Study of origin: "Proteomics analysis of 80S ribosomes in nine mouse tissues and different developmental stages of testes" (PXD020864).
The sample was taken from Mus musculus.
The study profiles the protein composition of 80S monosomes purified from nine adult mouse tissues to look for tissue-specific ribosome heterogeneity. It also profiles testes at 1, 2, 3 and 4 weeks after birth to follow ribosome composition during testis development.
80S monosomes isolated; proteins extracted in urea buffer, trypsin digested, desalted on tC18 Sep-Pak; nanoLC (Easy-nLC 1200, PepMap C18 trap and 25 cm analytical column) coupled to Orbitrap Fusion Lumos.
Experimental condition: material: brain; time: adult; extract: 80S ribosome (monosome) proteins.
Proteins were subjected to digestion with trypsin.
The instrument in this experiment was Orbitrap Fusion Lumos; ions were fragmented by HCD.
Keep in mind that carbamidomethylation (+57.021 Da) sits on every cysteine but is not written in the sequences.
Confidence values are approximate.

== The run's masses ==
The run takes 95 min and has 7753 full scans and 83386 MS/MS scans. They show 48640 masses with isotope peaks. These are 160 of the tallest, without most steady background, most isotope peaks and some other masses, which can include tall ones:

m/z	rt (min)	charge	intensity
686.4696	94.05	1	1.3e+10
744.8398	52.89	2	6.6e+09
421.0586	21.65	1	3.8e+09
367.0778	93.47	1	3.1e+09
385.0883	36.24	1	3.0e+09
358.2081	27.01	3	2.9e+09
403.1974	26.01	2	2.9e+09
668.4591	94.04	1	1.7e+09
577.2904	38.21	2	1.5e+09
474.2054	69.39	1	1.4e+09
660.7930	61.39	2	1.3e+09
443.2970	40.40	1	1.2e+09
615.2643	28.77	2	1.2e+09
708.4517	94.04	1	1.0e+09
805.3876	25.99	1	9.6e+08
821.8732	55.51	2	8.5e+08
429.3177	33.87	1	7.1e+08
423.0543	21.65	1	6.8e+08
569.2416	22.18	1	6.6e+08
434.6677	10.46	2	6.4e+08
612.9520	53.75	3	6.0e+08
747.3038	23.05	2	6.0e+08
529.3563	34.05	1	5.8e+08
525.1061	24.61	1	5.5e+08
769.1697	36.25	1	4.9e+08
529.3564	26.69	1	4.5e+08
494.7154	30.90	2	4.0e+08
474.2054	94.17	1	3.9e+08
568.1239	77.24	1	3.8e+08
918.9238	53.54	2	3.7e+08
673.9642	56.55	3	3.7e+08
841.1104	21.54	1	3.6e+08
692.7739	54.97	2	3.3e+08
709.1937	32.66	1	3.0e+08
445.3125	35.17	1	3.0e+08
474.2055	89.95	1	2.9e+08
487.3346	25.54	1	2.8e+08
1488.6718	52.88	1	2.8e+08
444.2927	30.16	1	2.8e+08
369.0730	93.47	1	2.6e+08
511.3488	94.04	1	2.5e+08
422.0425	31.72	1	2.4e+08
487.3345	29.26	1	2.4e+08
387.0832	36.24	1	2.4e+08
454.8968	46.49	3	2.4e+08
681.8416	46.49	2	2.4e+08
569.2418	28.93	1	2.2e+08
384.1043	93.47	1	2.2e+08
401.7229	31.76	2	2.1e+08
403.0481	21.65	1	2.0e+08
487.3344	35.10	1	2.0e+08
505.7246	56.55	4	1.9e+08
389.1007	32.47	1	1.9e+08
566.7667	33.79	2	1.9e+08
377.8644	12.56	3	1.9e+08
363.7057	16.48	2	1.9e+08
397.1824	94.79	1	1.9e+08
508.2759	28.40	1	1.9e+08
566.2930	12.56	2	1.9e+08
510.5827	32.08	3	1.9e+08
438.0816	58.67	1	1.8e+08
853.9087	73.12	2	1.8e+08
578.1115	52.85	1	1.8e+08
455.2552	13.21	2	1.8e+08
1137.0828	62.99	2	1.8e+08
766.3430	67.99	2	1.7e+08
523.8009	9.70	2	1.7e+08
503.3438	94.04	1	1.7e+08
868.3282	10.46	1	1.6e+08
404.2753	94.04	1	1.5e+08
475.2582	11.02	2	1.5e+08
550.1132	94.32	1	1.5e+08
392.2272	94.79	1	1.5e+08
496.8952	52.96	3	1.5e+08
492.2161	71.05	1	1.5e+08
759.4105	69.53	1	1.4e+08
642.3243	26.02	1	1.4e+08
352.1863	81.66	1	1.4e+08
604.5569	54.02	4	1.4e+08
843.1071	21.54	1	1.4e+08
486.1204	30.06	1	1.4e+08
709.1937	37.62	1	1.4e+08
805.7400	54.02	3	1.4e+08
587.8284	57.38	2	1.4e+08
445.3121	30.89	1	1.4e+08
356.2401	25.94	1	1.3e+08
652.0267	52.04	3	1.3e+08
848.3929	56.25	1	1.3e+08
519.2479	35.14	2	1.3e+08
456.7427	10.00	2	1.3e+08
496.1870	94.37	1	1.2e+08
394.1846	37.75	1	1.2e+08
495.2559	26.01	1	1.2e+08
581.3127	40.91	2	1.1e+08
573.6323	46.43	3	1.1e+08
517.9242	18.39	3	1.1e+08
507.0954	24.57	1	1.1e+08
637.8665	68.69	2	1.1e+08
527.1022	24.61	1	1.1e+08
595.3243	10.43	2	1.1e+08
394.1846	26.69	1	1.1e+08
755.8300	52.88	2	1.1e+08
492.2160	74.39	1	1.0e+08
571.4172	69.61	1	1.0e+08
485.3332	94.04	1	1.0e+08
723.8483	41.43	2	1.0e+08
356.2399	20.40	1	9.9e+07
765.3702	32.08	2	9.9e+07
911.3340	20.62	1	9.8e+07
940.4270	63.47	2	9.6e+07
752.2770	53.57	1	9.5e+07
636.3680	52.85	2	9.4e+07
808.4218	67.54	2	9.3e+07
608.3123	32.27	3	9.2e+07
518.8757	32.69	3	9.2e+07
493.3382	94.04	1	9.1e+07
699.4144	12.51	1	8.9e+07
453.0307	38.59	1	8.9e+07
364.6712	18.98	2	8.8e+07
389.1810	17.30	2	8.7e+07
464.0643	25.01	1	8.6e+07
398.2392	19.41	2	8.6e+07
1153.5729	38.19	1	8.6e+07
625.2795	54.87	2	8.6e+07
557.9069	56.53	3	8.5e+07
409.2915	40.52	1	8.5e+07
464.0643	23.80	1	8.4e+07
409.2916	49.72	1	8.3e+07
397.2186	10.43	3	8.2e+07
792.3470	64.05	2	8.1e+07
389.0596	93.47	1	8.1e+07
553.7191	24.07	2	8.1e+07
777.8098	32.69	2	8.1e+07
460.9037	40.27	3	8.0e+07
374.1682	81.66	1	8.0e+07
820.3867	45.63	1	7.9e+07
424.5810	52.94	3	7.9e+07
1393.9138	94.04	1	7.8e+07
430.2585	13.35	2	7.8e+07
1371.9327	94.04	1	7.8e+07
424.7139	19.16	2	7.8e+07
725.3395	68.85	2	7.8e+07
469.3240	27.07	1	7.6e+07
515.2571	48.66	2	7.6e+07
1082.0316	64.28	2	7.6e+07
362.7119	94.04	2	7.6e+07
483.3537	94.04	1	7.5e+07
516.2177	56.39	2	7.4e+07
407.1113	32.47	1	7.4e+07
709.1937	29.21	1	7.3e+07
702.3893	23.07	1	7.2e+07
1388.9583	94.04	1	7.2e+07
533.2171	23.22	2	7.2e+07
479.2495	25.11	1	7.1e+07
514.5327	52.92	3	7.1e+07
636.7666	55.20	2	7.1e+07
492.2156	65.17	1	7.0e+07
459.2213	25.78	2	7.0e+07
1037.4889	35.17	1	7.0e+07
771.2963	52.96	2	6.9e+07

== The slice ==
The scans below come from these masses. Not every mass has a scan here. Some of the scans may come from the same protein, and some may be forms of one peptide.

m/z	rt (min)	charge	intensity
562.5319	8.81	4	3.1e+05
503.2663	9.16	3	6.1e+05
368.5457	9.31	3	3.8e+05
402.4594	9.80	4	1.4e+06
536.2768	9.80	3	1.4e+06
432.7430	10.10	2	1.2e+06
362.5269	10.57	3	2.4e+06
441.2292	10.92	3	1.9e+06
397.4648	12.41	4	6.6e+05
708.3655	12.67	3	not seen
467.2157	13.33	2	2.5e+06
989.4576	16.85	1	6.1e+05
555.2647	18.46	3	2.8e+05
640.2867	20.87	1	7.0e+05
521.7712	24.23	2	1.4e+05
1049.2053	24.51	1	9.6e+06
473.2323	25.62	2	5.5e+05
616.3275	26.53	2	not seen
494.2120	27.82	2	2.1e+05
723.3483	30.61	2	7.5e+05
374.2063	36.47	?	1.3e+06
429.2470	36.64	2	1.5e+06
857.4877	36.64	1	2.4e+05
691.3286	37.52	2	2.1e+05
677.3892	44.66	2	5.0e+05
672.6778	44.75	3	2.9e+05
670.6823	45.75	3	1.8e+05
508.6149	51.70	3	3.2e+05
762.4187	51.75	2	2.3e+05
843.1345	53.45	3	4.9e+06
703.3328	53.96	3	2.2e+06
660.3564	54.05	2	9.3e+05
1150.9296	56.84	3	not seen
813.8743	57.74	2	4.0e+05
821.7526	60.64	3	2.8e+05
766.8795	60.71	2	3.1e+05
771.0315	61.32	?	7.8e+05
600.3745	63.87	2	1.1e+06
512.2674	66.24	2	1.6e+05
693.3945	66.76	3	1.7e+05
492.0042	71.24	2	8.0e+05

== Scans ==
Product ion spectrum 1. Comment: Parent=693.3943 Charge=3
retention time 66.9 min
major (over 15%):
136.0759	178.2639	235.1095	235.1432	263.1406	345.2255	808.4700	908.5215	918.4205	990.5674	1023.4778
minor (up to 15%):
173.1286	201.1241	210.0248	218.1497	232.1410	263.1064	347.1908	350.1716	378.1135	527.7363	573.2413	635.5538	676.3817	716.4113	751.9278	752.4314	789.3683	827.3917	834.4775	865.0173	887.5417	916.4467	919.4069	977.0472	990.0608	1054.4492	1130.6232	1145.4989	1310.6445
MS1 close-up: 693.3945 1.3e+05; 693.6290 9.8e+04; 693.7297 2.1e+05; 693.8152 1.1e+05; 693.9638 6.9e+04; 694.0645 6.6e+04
ID: VYSILASTLKDEGKLLEAK
Confidence: 0.99
From: WD repeat-containing protein 1 (Wdr1, O88342)
Assigned peaks:
- 136.0759: imm(Y)
- 201.1241: y2-NH3
- 218.1497: y2
- 235.1432: a2
- 263.1406: b2
- 347.1908: y3
- 350.1716: b3
- 716.4113: y13^2+
- 751.9278: y14^2+
- 752.4314: y14^2+ M+1
- 808.4700: y15^2+
- 865.0173: y16^2+
- 908.5215: y17^2+
- 990.0608: y18^2+
- 990.5674: y18^2+ M+1

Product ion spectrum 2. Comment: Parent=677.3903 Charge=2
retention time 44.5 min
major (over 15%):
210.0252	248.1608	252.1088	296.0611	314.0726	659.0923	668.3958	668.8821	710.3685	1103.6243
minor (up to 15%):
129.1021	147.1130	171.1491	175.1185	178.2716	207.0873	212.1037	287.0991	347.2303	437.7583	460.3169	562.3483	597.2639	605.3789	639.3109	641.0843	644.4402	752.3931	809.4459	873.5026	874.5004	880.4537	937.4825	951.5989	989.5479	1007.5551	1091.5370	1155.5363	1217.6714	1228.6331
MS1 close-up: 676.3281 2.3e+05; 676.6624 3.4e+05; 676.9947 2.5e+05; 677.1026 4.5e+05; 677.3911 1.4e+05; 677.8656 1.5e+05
ID: ETTAGHLALLVTK
Confidence: 0.99
From: Solute carrier family 12 member 5 (Slc12a5, Q91V14)
Assigned peaks:
- 129.1021: y1-H2O
- 147.1130: y1
- 248.1608: y2
- 347.2303: y3
- 460.3169: y4
- 562.3483: y11^2+
- 597.2639: b6
- 644.4402: y6
- 668.3958: parent-H2O^2+
- 668.8821: parent-NH3^2+
- 951.5989: y9
- 989.5479: b10-H2O
- 1007.5551: b10

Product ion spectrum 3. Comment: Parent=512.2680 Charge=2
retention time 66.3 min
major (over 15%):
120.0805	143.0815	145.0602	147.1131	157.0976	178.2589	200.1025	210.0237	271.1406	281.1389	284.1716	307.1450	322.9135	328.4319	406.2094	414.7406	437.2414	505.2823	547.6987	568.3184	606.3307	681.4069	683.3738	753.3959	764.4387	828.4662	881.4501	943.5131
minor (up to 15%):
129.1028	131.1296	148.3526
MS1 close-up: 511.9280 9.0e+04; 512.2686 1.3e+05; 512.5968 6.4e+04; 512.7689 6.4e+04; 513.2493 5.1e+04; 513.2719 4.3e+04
ID: [Carbamyl]-VGAFTVVCK
Confidence: 0.90
From: Aspartate aminotransferase, mitochondrial (Got2, P05202)
Assigned peaks:
- 120.0805: imm(F)
- 129.1028: y1-H2O
- 143.0815: b1
- 147.1131: y1
- 200.1025: b2
- 271.1406: b3
- 307.1450: y2
- 406.2094: y3
- 505.2823: y4
- 606.3307: y5
- 753.3959: y6
- 881.4501: y8

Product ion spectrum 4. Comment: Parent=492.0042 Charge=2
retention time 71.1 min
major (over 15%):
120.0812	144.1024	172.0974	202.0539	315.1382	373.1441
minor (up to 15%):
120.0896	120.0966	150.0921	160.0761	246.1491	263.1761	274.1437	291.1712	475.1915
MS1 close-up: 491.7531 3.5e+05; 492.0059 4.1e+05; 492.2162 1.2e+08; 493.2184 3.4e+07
ID: unassigned

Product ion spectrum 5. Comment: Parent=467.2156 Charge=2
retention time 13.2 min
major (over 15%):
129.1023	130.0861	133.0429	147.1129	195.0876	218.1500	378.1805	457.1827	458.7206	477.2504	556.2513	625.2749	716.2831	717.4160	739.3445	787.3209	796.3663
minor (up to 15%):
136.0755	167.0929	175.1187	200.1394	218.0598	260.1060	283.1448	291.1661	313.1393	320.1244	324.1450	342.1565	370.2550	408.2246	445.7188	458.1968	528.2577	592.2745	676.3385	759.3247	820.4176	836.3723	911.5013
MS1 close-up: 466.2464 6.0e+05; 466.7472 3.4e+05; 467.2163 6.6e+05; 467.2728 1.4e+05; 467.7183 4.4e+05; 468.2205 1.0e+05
ID: HGFDVCAK
Confidence: 0.99
From: Solute carrier family 12 member 5 (Slc12a5, Q91V14)
Assigned peaks:
- 129.1023: y1-H2O
- 130.0861: y1-NH3
- 133.0429: imm(C(cam))
- 147.1129: y1
- 167.0929: a2
- 195.0876: b2
- 200.1394: y2-H2O
- 218.1500: y2
- 260.1060: internal VC
- 320.1244: internal GFD
- 324.1450: b3-H2O
- 342.1565: b3
- 378.1805: y3
- 457.1827: b4
- 477.2504: y4
- 528.2577: a5
- 556.2513: b5
- 592.2745: y5
- 716.2831: b6
- 739.3445: y6
- 759.3247: a7
- 787.3209: b7
- 796.3663: y7

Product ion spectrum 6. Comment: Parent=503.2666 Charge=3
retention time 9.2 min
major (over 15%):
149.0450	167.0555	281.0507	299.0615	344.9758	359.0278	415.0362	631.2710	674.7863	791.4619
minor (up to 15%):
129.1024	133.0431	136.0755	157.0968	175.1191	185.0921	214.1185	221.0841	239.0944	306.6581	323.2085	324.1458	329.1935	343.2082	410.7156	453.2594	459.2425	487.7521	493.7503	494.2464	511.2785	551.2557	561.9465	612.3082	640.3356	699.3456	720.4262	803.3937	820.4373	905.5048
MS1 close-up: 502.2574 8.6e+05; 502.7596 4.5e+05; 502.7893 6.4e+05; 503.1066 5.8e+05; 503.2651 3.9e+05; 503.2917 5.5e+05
ID: AAN[Deamidated]KTPPKSPGDPAR
Confidence: 0.70
From: Tubulin polymerization-promoting protein (Tppp, Q7TQD2), if the peptide is right
Assigned peaks:
- 175.1191: y1
- 185.0921: b4-NH3^2+
- 306.6581: y6^2+
- 343.2082: y3
- 511.2785: y10^2+
- 612.3082: y6
- 699.3456: y7

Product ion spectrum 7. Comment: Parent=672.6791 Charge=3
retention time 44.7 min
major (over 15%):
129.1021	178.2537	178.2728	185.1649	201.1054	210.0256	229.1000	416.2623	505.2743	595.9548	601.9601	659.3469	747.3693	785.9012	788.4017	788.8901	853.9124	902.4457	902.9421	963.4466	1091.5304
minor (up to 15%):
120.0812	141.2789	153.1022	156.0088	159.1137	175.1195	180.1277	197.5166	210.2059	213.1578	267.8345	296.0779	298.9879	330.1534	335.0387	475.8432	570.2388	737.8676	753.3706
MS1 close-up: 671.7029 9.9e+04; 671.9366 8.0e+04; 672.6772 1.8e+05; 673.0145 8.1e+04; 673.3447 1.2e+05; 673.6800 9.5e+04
ID: LVPMTVFHKTDSEDLQR
Confidence: 0.99
From: Prolyl endopeptidase-like (Prepl, Q8C167)
Assigned peaks:
- 120.0812: imm(F)
- 175.1195: y1
- 185.1649: a2
- 213.1578: b2
- 416.2623: y3
- 601.9601: y15^3+
- 737.8676: y12^2+
- 747.3693: y6
- 788.4017: y13^2+
- 853.9124: y14^2+
- 902.4457: y15^2+
- 902.9421: y15^2+ M+1
- 963.4466: y8
- 1091.5304: y9

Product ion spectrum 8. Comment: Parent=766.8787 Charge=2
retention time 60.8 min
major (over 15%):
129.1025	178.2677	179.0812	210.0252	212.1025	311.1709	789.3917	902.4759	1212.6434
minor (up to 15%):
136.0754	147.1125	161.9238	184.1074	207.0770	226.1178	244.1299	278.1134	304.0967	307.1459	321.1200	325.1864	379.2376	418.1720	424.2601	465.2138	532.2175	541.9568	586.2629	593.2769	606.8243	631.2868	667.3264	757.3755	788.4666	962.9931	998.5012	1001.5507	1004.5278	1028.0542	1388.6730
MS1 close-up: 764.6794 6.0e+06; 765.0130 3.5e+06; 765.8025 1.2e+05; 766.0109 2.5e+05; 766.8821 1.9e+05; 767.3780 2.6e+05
ID: [Carbamyl]-YNPNVLPVQCTGK
Confidence: 0.85
From: Sodium/potassium-transporting ATPase subunit beta-1 (Atp1b1, P14094)
Assigned peaks:
- 129.1025: y1-H2O
- 136.0754: imm(Y)
- 147.1125: y1
- 179.0812: a1
- 184.1074: internal NP-CO
- 207.0770: b1
- 212.1025: internal NP
- 304.0967: b2-NH3
- 311.1709: internal PNV
- 321.1200: b2
- 325.1864: internal PVQ
- 418.1720: b3
- 465.2138: y4
- 532.2175: b4
- 586.2629: internal PVQCT
- 593.2769: y5
- 606.8243: y11^2+
- 631.2868: b5
- 789.3917: y7
- 902.4759: y8
- 1001.5507: y9
- 1212.6434: y11

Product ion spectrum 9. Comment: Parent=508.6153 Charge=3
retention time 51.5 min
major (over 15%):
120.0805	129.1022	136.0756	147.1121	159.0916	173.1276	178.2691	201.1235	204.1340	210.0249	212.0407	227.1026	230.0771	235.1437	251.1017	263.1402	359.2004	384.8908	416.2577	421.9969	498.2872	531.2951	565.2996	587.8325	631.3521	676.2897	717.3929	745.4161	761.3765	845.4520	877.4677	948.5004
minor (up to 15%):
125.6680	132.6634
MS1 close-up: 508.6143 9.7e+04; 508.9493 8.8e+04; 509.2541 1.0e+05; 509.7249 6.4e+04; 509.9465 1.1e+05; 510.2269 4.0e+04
Relative to scan 1, this peptide measures about 554.34 Da lighter. The peaks in common include scan 1's b2. Shifted by that mass, divided by the ion's charge: that scan's y15^2+ to 531.2951 (y10^2+ here), y17^2+ to 631.3521 (y12^2+ here).
ID: VYSILASTLKDEGK
Confidence: 0.99
From: WD repeat-containing protein 1 (Wdr1, O88342)
Assigned peaks:
- 129.1022: y1-H2O
- 136.0756: imm(Y)
- 147.1121: y1
- 204.1340: y2
- 235.1437: a2
- 263.1402: b2
- 531.2951: y10^2+
- 587.8325: y11^2+
- 631.3521: y12^2+
- 877.4677: y8
- 948.5004: y9

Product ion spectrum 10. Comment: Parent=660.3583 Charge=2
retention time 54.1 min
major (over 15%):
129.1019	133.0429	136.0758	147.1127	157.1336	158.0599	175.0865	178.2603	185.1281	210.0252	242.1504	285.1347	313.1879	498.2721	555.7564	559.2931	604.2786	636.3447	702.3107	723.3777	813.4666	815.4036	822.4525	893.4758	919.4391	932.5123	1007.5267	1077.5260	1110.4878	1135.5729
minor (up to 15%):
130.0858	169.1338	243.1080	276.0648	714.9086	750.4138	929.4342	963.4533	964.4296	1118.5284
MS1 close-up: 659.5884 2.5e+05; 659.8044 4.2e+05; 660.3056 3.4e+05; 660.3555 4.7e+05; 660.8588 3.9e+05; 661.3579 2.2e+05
ID: ALQNAVSTFVNR
Confidence: 0.99
From: Hepatocyte growth factor-regulated tyrosine kinase substrate (Hgs, Q99LI8)
Assigned peaks:
- 157.1336: a2
- 185.1281: b2
- 242.1504: internal LQ
- 243.1080: internal QN
- 313.1879: b3
- 498.2721: b5
- 559.2931: y10-H2O^2+
- 636.3447: y5
- 723.3777: y6
- 822.4525: y7
- 893.4758: y8
- 1007.5267: y9
- 1135.5729: y10

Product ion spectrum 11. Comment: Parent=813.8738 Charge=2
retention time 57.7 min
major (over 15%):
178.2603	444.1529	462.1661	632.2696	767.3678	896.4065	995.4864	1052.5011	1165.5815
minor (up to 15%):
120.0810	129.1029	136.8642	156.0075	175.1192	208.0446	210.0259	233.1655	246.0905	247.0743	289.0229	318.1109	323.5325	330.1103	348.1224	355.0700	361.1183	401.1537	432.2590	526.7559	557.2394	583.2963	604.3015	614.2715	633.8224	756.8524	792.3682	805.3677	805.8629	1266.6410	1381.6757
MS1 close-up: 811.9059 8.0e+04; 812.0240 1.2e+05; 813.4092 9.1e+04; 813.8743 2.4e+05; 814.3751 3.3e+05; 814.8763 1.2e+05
ID: [Carbamyl]-AMDTLGVEYGDKER
Confidence: 0.90
From: Guanine nucleotide-binding protein G(o) subunit alpha (Gnao1, P18872)
Assigned peaks:
- 175.1192: y1
- 246.0905: b2
- 247.0743: internal MD
- 330.1103: internal MDT-H2O
- 348.1224: internal MDT
- 361.1183: b3
- 432.2590: y3
- 444.1529: b4-H2O
- 462.1661: b4
- 526.7559: y9^2+
- 557.2394: b5-H2O
- 583.2963: y10^2+
- 604.3015: y5
- 614.2715: b6-H2O
- 632.2696: b6
- 633.8224: y11^2+
- 756.8524: y13^2+
- 767.3678: y6
- 805.3677: parent-NH3^2+
- 805.8629: parent-NH3^2+ M+1
- 896.4065: y7
- 995.4864: y8
- 1052.5011: y9
- 1165.5815: y10
- 1266.6410: y11
- 1381.6757: y12

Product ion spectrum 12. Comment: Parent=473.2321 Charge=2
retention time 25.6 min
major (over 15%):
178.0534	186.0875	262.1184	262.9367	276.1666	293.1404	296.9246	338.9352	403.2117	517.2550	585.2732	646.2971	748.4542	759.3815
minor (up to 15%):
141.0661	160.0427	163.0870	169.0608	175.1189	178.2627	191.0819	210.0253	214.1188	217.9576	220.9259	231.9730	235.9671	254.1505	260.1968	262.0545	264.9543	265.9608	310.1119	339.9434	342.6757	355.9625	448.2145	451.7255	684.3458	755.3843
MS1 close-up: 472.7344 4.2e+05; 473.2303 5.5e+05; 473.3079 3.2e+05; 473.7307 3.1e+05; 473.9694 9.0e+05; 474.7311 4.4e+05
ID: [Carbamyl]-FAVHGDTR
Confidence: 0.85
From: Tubulin polymerization-promoting protein (Tppp, Q7TQD2)
Assigned peaks:
- 163.0870: a1
- 175.1189: y1
- 191.0819: b1
- 262.1184: b2
- 276.1666: y2
- 293.1404: y5^2+
- 310.1119: internal HGD
- 342.6757: y6^2+
- 448.2145: y4
- 585.2732: y5
- 684.3458: y6
- 755.3843: y7

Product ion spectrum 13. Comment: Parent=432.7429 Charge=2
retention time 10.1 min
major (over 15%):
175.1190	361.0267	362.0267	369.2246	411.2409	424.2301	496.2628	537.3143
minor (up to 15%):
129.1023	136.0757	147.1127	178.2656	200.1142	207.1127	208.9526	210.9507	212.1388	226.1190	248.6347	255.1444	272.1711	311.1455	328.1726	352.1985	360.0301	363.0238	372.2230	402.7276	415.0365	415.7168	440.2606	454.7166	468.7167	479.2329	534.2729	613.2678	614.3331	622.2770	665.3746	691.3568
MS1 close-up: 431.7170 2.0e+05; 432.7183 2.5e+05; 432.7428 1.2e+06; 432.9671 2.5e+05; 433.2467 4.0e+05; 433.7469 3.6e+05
ID: [Carbamyl]-RQPAPPR
Confidence: 0.90
From: Large ribosomal subunit protein eL21 (Rpl21, O09167)
Assigned peaks:
- 175.1190: y1
- 200.1142: b1
- 226.1190: internal QP
- 248.6347: b4^2+
- 255.1444: y2-NH3
- 272.1711: y2
- 311.1455: b2-NH3
- 328.1726: b2
- 352.1985: y3-NH3
- 369.2246: y3
- 424.2301: parent-NH3^2+
- 440.2606: y4
- 479.2329: b4-NH3
- 496.2628: b4
- 537.3143: y5
- 665.3746: y6

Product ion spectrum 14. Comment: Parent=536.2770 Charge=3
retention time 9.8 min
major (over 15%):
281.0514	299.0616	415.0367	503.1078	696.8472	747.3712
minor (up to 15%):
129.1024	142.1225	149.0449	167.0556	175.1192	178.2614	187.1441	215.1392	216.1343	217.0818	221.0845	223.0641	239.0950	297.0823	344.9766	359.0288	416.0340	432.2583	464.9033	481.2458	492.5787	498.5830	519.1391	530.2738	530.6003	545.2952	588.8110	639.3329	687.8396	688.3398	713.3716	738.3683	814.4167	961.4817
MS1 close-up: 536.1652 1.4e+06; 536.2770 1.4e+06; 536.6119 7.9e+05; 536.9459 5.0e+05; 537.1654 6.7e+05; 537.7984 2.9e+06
ID: LTDTSKFTGSHKER
Confidence: 0.99
From: Tubulin polymerization-promoting protein (Tppp, Q7TQD2)
Assigned peaks:
- 175.1192: y1
- 187.1441: a2
- 215.1392: b2
- 432.2583: y3
- 464.9033: y12^3+
- 481.2458: y8^2+
- 498.5830: y13^3+
- 530.2738: parent-H2O^3+
- 530.6003: parent-NH3^3+
- 545.2952: y9^2+
- 588.8110: y10^2+
- 639.3329: y11^2+
- 687.8396: y12-H2O^2+
- 688.3398: y12-NH3^2+
- 696.8472: y12^2+
- 713.3716: y6
- 738.3683: y13-H2O^2+
- 747.3712: y13^2+
- 814.4167: y7
- 961.4817: y8

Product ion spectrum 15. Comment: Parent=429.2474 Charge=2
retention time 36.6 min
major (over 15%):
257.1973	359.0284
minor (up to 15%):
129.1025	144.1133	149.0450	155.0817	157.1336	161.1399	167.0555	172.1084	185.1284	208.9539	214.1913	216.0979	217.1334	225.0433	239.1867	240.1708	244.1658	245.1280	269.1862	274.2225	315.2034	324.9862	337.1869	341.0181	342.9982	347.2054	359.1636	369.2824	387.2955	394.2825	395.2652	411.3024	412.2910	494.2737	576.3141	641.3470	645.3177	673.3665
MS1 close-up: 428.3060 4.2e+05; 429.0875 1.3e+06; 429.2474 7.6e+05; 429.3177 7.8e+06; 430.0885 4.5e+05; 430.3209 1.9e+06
ID: ALPFNAPK
Confidence: 0.90
From: Coiled-coil domain-containing protein 124 (Ccdc124, Q9D8X2)
Assigned peaks:
- 129.1025: y1-H2O
- 157.1336: a2
- 185.1284: b2
- 244.1658: y2
- 315.2034: y3
- 337.1869: y6^2+
- 576.3141: y5
- 673.3665: y6

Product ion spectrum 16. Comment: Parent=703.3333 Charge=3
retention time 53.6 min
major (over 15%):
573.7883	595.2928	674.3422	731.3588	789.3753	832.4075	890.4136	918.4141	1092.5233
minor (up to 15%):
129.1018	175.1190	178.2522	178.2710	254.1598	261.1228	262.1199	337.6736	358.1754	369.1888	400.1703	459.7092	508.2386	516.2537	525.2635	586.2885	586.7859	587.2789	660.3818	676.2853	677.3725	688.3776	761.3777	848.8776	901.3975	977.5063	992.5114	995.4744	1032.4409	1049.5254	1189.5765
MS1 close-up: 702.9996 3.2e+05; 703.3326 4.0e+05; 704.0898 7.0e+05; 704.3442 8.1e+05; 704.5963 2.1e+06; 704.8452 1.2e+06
ID: no peptide assigned

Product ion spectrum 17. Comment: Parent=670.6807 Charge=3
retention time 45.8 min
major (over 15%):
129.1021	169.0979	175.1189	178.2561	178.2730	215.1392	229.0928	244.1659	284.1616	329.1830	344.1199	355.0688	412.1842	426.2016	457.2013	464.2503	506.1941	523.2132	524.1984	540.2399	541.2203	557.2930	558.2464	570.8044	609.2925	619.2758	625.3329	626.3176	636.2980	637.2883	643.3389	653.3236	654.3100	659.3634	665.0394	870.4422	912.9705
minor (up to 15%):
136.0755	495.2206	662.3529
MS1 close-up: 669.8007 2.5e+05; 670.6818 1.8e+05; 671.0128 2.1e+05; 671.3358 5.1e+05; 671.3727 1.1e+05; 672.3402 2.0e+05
ID: GKAGRVDLVDESGYVPGYK
Confidence: 0.60
From: Tubulin polymerization-promoting protein (Tppp, Q7TQD2), if the peptide is right
Assigned peaks:
- 129.1021: y1-H2O
- 136.0755: imm(Y)
- 169.0979: b2-NH3
- 464.2503: y4
- 570.8044: b11^2+
- 870.4422: y8
- 912.9705: y17^2+

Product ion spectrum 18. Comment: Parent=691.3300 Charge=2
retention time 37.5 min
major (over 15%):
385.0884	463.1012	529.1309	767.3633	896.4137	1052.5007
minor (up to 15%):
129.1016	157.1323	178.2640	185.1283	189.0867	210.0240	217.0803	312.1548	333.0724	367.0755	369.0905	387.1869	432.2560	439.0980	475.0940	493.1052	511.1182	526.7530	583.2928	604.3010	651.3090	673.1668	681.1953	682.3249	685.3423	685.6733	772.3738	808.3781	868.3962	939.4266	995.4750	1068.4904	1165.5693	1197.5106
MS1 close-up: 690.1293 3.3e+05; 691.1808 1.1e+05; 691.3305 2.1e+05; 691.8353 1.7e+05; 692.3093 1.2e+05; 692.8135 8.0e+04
Compared with scan 11, this peptide measures about 245.09 Da lighter. Shared peaks include scan 11's y5, y6, y7, y8, y9, y9^2+, y10 and y10^2+. Moved by the same mass: that scan's b4 to 217.0803 (b2 here), b6 to 387.1869 (b4 here).
ID: DTLGVEYGDKER
Confidence: 0.99
From: Guanine nucleotide-binding protein G(o) subunit alpha (Gnao1, P18872)
Assigned peaks:
- 189.0867: a2
- 217.0803: b2
- 312.1548: b3-H2O
- 387.1869: b4
- 432.2560: y3
- 526.7530: y9^2+
- 583.2928: y10^2+
- 604.3010: y5
- 682.3249: parent-H2O^2+
- 767.3633: y6
- 896.4137: y7
- 995.4750: y8
- 1052.5007: y9
- 1165.5693: y10

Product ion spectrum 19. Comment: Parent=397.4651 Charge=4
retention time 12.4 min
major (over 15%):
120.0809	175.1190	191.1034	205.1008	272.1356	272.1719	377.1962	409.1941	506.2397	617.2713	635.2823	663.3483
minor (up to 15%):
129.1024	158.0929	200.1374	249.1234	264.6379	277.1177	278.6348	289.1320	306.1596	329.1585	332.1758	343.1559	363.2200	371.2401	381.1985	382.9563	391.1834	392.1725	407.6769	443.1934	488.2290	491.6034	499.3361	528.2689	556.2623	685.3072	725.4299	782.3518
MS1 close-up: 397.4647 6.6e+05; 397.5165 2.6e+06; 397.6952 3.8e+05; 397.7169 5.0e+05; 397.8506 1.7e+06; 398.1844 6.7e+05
ID: NLDRPHEPEKVPR
Confidence: 0.90
From: Actin-binding protein WASF1 (Wasf1, Q8R5H6)
Assigned peaks:
- 158.0929: y1-NH3
- 175.1190: y1
- 200.1374: a2
- 272.1719: y2
- 363.2200: y6^2+
- 371.2401: y3
- 491.6034: y12^3+
- 499.3361: y4
- 725.4299: y6

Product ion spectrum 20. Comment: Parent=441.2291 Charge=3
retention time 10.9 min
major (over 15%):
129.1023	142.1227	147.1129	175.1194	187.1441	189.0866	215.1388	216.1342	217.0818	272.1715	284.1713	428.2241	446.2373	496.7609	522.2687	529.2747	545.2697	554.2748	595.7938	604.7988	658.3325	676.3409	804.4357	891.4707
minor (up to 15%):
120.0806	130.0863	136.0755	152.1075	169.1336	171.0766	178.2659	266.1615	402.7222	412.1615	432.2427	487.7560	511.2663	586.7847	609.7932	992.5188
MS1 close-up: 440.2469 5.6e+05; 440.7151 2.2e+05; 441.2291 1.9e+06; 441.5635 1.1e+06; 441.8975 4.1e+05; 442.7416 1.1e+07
Against scan 14, the neutral mass is about 285.14 Da lighter. Shared peaks include scan 14's b2. Moved by the same mass, divided by the ion's charge: scan 14's y3 to 147.1129 (y1 here), y6 to 428.2241 (y4 here), y7 to 529.2747 (y5 here), y8 to 676.3409 (y6 here), y9^2+ to 402.7222 (y7^2+ here).
ID: LTDTSKFTGSHK
Confidence: 0.99
From: Tubulin polymerization-promoting protein (Tppp, Q7TQD2)
Assigned peaks:
- 120.0806: imm(F)
- 129.1023: y1-H2O
- 130.0863: y1-NH3
- 147.1129: y1
- 171.0766: internal TS-H2O
- 187.1441: a2
- 189.0866: internal TS
- 215.1388: b2
- 216.1342: internal SK
- 217.0818: internal TD
- 266.1615: y2-H2O
- 284.1713: y2
- 402.7222: y7^2+
- 428.2241: y4
- 446.2373: y8^2+
- 487.7560: y9-H2O^2+
- 496.7609: y9^2+
- 511.2663: y5-H2O
- 529.2747: y5
- 545.2697: y10-H2O^2+
- 554.2748: y10^2+
- 595.7938: y11-H2O^2+
- 604.7988: y11^2+
- 658.3325: y6-H2O
- 676.3409: y6
- 804.4357: y7
- 891.4707: y8
- 992.5188: y9

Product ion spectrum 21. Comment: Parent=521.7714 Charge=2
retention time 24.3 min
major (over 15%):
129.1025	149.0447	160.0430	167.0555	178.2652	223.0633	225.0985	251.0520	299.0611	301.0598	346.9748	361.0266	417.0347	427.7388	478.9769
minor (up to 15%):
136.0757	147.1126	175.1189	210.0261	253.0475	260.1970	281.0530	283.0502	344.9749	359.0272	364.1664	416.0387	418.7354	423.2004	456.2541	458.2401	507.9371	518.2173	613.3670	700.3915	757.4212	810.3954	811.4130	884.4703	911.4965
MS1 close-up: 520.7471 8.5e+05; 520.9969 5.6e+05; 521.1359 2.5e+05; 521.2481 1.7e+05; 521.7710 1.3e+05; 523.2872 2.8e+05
ID: MGPGSGPGALAK
Confidence: 0.99
From: Protein bassoon (Bsn, O88737)
Assigned peaks:
- 129.1025: y1-H2O
- 147.1126: y1
- 418.7354: y10-H2O^2+
- 427.7388: y10^2+
- 456.2541: y11^2+
- 613.3670: y7
- 700.3915: y8
- 757.4212: y9
- 911.4965: y11

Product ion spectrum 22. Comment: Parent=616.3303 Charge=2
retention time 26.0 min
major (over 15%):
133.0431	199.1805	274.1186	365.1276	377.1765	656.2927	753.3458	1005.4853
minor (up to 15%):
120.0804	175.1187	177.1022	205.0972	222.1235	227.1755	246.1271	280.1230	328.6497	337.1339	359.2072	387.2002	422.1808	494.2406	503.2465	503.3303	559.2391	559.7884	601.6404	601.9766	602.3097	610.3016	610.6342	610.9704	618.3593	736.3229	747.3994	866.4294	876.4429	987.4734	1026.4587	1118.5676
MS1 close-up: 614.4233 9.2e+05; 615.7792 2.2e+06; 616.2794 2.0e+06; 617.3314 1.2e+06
ID: LLEEEDSRLK
Confidence: 0.99
From: Coiled-coil domain-containing protein 124 (Ccdc124, Q9D8X2)
Assigned peaks:
- 199.1805: a2
- 227.1755: b2
- 494.2406: y8-H2O^2+
- 503.2465: y8^2+
- 503.3303: y4
- 559.7884: y9^2+
- 618.3593: y5
- 747.3994: y6
- 876.4429: y7
- 987.4734: y8-H2O
- 1005.4853: y8
- 1118.5676: y9

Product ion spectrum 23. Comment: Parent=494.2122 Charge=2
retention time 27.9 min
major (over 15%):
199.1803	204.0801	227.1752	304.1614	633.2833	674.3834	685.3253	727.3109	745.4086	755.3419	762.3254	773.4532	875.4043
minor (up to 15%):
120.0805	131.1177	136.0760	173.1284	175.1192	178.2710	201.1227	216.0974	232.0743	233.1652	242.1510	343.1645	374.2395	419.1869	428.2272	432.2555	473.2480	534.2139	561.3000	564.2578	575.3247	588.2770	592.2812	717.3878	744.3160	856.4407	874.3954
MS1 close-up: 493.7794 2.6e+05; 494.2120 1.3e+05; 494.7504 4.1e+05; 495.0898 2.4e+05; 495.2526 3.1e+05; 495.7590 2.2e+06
ID: [Acetyl]-MEPDNSPR
Confidence: 0.90
From: Protein phosphatase 1 regulatory subunit 1A (Ppp1r1a, Q9ERT9)
Assigned peaks:
- 175.1192: y1
- 343.1645: y6^2+
- 473.2480: y4
- 588.2770: y5
- 685.3253: y6

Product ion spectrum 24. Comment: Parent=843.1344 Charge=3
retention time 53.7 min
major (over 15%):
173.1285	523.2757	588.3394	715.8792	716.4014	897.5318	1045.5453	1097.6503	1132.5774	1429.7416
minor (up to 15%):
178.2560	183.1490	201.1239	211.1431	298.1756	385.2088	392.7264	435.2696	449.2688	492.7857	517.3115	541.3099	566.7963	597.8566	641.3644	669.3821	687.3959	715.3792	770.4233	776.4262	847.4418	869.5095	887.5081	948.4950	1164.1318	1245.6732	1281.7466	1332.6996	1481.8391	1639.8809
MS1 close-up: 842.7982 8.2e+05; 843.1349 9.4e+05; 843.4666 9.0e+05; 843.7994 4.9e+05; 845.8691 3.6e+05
ID: not identified

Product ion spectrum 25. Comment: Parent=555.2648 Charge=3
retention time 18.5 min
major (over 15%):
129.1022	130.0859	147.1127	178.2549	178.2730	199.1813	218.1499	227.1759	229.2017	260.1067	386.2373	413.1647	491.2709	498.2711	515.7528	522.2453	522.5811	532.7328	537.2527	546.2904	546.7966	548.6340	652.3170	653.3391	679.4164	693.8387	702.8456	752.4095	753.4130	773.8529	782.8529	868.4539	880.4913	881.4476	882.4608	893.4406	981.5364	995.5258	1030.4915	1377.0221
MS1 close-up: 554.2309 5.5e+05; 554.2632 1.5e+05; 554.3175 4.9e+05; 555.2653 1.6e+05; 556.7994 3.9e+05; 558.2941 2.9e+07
ID: VCTSSVHSESCVIAK
Confidence: 0.99
From: Diacylglycerol kinase delta (Dgkd, E9PUQ8)
Assigned peaks:
- 129.1022: y1-H2O
- 130.0859: y1-NH3
- 147.1127: y1
- 218.1499: y2
- 260.1067: b2
- 515.7528: y9^2+
- 522.2453: y14^3+
- 522.5811: y14^3+ M+1
- 652.3170: y12^2+
- 693.8387: y13-H2O^2+
- 702.8456: y13^2+
- 773.8529: y14-H2O^2+
- 782.8529: y14^2+
- 893.4406: y8
- 1030.4915: y9

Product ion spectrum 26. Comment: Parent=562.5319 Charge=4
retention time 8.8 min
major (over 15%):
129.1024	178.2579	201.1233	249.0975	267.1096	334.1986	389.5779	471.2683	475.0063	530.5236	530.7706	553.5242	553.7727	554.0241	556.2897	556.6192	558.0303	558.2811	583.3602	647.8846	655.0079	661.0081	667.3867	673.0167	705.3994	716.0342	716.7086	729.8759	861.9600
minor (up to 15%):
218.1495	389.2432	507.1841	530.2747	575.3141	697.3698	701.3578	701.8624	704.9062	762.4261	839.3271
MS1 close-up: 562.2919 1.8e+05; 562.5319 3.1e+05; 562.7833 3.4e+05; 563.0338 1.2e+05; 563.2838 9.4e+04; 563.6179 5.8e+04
ID: EHEEAENNEGGKKKPVQAPR
Confidence: 0.90
From: Solute carrier family 12 member 5 (Slc12a5, Q91V14)
Assigned peaks:
- 249.0975: b2-H2O
- 267.1096: b2
- 334.1986: y6^2+
- 389.2432: y11^3+
- 389.5779: y11^3+ M+1
- 471.2683: y4
- 507.1841: b4-H2O
- 530.2747: y19^4+
- 530.5236: y19^4+ M+1
- 530.7706: y19^4+ M+2
- 558.0303: parent-H2O^4+
- 558.2811: parent-NH3^4+
- 583.3602: y11^2+
- 647.8846: y12^2+
- 661.0081: y18^3+
- 667.3867: y6
- 704.9062: y13^2+
- 839.3271: b7
- 861.9600: y16^2+

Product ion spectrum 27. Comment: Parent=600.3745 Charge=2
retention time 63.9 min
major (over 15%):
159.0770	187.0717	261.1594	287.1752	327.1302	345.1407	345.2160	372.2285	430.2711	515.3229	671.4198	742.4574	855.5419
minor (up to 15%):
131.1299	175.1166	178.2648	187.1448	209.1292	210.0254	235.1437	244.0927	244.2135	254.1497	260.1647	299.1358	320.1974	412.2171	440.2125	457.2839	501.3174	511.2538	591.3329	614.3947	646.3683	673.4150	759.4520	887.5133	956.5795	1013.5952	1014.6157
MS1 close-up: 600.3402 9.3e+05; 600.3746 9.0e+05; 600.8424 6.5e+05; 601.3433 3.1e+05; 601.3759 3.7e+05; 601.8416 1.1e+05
ID: KSTVVVQALVR
Confidence: 0.30
From: Abnormal spindle-like microcephaly-associated protein homolog (Aspm, Q8CJ27), if the peptide is right
Assigned peaks:
- 175.1166: y1
- 515.3229: b5
- 614.3947: b6
- 742.4574: b7

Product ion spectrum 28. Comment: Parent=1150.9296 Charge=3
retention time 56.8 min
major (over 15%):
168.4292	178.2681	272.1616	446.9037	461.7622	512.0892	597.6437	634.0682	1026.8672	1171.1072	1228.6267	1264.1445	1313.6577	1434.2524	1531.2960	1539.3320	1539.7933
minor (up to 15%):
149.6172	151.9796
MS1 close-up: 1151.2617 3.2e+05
ID: TVATPLNQVAN[Deamidated]PNSAIFGGARPREEVVQKEQE
Confidence: 0.50
From: Eukaryotic translation initiation factor 4H (Eif4h, Q9WUK2), if the peptide is right
Assigned peaks:
- 272.1616: b3
- 1171.1072: y21^2+
- 1228.6267: y22^2+
- 1264.1445: y23^2+
- 1313.6577: y24^2+
- 1531.2960: y28-NH3^2+
- 1539.7933: y28^2+

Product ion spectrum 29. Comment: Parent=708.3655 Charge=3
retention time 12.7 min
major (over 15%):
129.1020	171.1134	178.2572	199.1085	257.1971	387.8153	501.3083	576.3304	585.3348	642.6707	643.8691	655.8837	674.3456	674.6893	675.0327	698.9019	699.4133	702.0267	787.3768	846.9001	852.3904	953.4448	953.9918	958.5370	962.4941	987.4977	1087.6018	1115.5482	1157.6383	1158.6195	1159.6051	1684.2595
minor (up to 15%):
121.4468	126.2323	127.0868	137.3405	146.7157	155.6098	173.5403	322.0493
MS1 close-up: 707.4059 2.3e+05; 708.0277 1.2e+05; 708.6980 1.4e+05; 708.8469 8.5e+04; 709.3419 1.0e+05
ID: TPPAANQASDPEEKGKPGSIK via the M+1 peak
Confidence: 0.60
From: Purkinje cell protein 4-like protein 1 (Pcp4l1, Q6W8Q3), if the peptide is right
Assigned peaks:
- 129.1020: y1-H2O
- 171.1134: a2
- 199.1085: b2
- 501.3083: y5
- 576.3304: y11-H2O^2+
- 585.3348: y11^2+
- 702.0267: parent-H2O^3+
- 953.4448: b10
- 953.9918: y19-NH3^2+
- 962.4941: y19^2+

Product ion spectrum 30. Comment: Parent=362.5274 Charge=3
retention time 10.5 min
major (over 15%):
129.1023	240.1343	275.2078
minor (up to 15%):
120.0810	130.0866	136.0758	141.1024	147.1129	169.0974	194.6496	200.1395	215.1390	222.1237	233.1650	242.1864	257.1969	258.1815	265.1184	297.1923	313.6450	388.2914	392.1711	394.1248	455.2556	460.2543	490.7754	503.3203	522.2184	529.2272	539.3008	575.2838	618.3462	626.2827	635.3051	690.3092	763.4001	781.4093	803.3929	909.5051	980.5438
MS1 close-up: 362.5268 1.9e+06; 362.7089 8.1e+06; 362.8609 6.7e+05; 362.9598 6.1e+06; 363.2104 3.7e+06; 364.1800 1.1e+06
ID: AKLFPHCGR
Confidence: 0.90
From: V-type proton ATPase subunit d 1 (Atp6v0d1, P51863)
Assigned peaks:
- 120.0810: imm(F)
- 200.1395: b2
- 265.1184: y4^2+
- 313.6450: y5^2+
- 392.1711: y3
- 529.2272: y4
- 626.2827: y5

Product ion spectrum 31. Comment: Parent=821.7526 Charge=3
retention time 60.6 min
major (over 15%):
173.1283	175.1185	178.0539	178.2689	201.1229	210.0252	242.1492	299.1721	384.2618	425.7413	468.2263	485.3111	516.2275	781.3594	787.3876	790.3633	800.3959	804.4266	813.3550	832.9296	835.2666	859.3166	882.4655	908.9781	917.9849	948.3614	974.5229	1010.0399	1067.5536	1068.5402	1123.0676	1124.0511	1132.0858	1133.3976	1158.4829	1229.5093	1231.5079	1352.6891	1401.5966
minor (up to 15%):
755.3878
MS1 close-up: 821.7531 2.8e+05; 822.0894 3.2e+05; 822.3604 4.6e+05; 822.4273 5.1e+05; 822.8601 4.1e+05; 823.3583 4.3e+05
ID: TVEDAIAVLSVAEEADRHPERR
Confidence: 0.90
From: Coiled-coil domain-containing protein 124 (Ccdc124, Q9D8X2)
Assigned peaks:
- 173.1283: a2
- 175.1185: y1
- 201.1229: b2
- 425.7413: y6^2+
- 516.2275: b5
- 832.9296: y14^2+
- 882.4655: y15^2+
- 908.9781: y16-H2O^2+
- 917.9849: y16^2+
- 974.5229: y17^2+
- 1010.0399: y18^2+
- 1067.5536: y19^2+
- 1123.0676: y20-H2O^2+
- 1132.0858: y20^2+

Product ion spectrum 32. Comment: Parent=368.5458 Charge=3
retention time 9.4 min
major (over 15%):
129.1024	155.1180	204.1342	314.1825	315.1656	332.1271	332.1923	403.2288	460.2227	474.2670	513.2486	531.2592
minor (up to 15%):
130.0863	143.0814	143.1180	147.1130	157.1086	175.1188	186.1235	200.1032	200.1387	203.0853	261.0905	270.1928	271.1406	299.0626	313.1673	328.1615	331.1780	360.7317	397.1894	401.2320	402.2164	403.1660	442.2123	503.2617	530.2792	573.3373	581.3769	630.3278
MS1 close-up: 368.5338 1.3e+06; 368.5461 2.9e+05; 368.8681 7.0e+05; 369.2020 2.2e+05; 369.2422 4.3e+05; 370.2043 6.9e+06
ID: RLMEAEKVK
Confidence: 0.65
From: Solute carrier family 12 member 5 (Slc12a5, Q91V14), if the peptide is right
Assigned peaks:
- 129.1024: y1-H2O
- 130.0863: y1-NH3
- 147.1130: y1
- 270.1928: b2
- 332.1271: internal MEA
- 401.2320: b3
- 474.2670: y8^2+
- 513.2486: b4-NH3
- 530.2792: b4

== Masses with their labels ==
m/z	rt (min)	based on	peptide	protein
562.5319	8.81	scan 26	EHEEAENNEGGKKKPVQAPR	Slc12a5
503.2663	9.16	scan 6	AAN[Deamidated]KTPPKSPGDPAR (uncertain)	Tppp, if the peptide is right
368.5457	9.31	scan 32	RLMEAEKVK (uncertain)	Slc12a5, if the peptide is right
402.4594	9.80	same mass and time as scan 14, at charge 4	LTDTSKFTGSHKER	Tppp
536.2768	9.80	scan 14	LTDTSKFTGSHKER	Tppp
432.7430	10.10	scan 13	[Carbamyl]-RQPAPPR	Rpl21
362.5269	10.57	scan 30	AKLFPHCGR	Atp6v0d1
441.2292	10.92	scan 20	LTDTSKFTGSHK	Tppp
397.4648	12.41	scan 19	NLDRPHEPEKVPR	Wasf1
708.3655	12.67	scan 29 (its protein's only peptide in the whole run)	TPPAANQASDPEEKGKPGSIK via the M+1 peak (uncertain)	Pcp4l1, if the peptide is right (rests on one peptide)
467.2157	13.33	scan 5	HGFDVCAK	Slc12a5
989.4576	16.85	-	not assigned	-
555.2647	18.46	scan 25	VCTSSVHSESCVIAK	Dgkd
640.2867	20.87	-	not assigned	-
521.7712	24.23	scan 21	MGPGSGPGALAK	Bsn
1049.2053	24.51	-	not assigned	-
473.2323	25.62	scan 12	[Carbamyl]-FAVHGDTR	Tppp
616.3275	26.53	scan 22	LLEEEDSRLK	Ccdc124
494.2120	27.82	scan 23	[Acetyl]-MEPDNSPR	Ppp1r1a
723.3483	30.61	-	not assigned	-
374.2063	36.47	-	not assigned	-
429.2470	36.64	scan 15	ALPFNAPK	Ccdc124
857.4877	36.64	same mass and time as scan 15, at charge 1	ALPFNAPK	Ccdc124
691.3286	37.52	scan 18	DTLGVEYGDKER	Gnao1
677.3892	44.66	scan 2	ETTAGHLALLVTK	Slc12a5
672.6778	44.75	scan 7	LVPMTVFHKTDSEDLQR	Prepl
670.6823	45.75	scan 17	GKAGRVDLVDESGYVPGYK (uncertain)	Tppp, if the peptide is right
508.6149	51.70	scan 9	VYSILASTLKDEGK	Wdr1
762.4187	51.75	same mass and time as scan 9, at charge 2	VYSILASTLKDEGK	Wdr1
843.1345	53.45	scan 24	not assigned	-
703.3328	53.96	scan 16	not assigned	-
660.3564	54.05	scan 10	ALQNAVSTFVNR	Hgs
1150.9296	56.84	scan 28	TVATPLNQVAN[Deamidated]PNSAIFGGARPREEVVQKEQE (uncertain)	Eif4h, if the peptide is right
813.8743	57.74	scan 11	[Carbamyl]-AMDTLGVEYGDKER	Gnao1
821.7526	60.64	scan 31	TVEDAIAVLSVAEEADRHPERR	Ccdc124
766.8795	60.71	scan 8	[Carbamyl]-YNPNVLPVQCTGK	Atp1b1
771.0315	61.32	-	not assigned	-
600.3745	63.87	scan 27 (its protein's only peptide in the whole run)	KSTVVVQALVR (only a guess)	Aspm, if the peptide is right (rests on one peptide)
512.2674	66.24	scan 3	[Carbamyl]-VGAFTVVCK	Got2
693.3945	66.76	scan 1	VYSILASTLKDEGKLLEAK	Wdr1
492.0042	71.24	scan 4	not assigned	-

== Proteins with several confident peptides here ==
- Scans 1 and 9: 2 peptides of WD repeat-containing protein 1 (Wdr1, O88342). These scans cover residues 471-489 of its 606 residues.
- Scans 2, 5 and 26: 3 peptides of Solute carrier family 12 member 5 (Slc12a5, Q91V14). These scans cover residues 100-119, 320-327 and 820-832 of its 1138 residues. Scan 32 may belong here too.
- Scans 11 and 18: 2 peptides of Guanine nucleotide-binding protein G(o) subunit alpha (Gnao1, P18872). These scans cover residues 87-100 of its 354 residues.
- Scans 12, 14 and 20: 3 peptides of Tubulin polymerization-promoting protein (Tppp, Q7TQD2). These scans cover residues 57-64 and 165-178 of its 218 residues. Scans 6 and 17 may belong here too.
- Scans 15, 22 and 31: 3 peptides of Coiled-coil domain-containing protein 124 (Ccdc124, Q9D8X2). These scans cover residues 73-82, 141-162 and 210-217 of its 217 residues.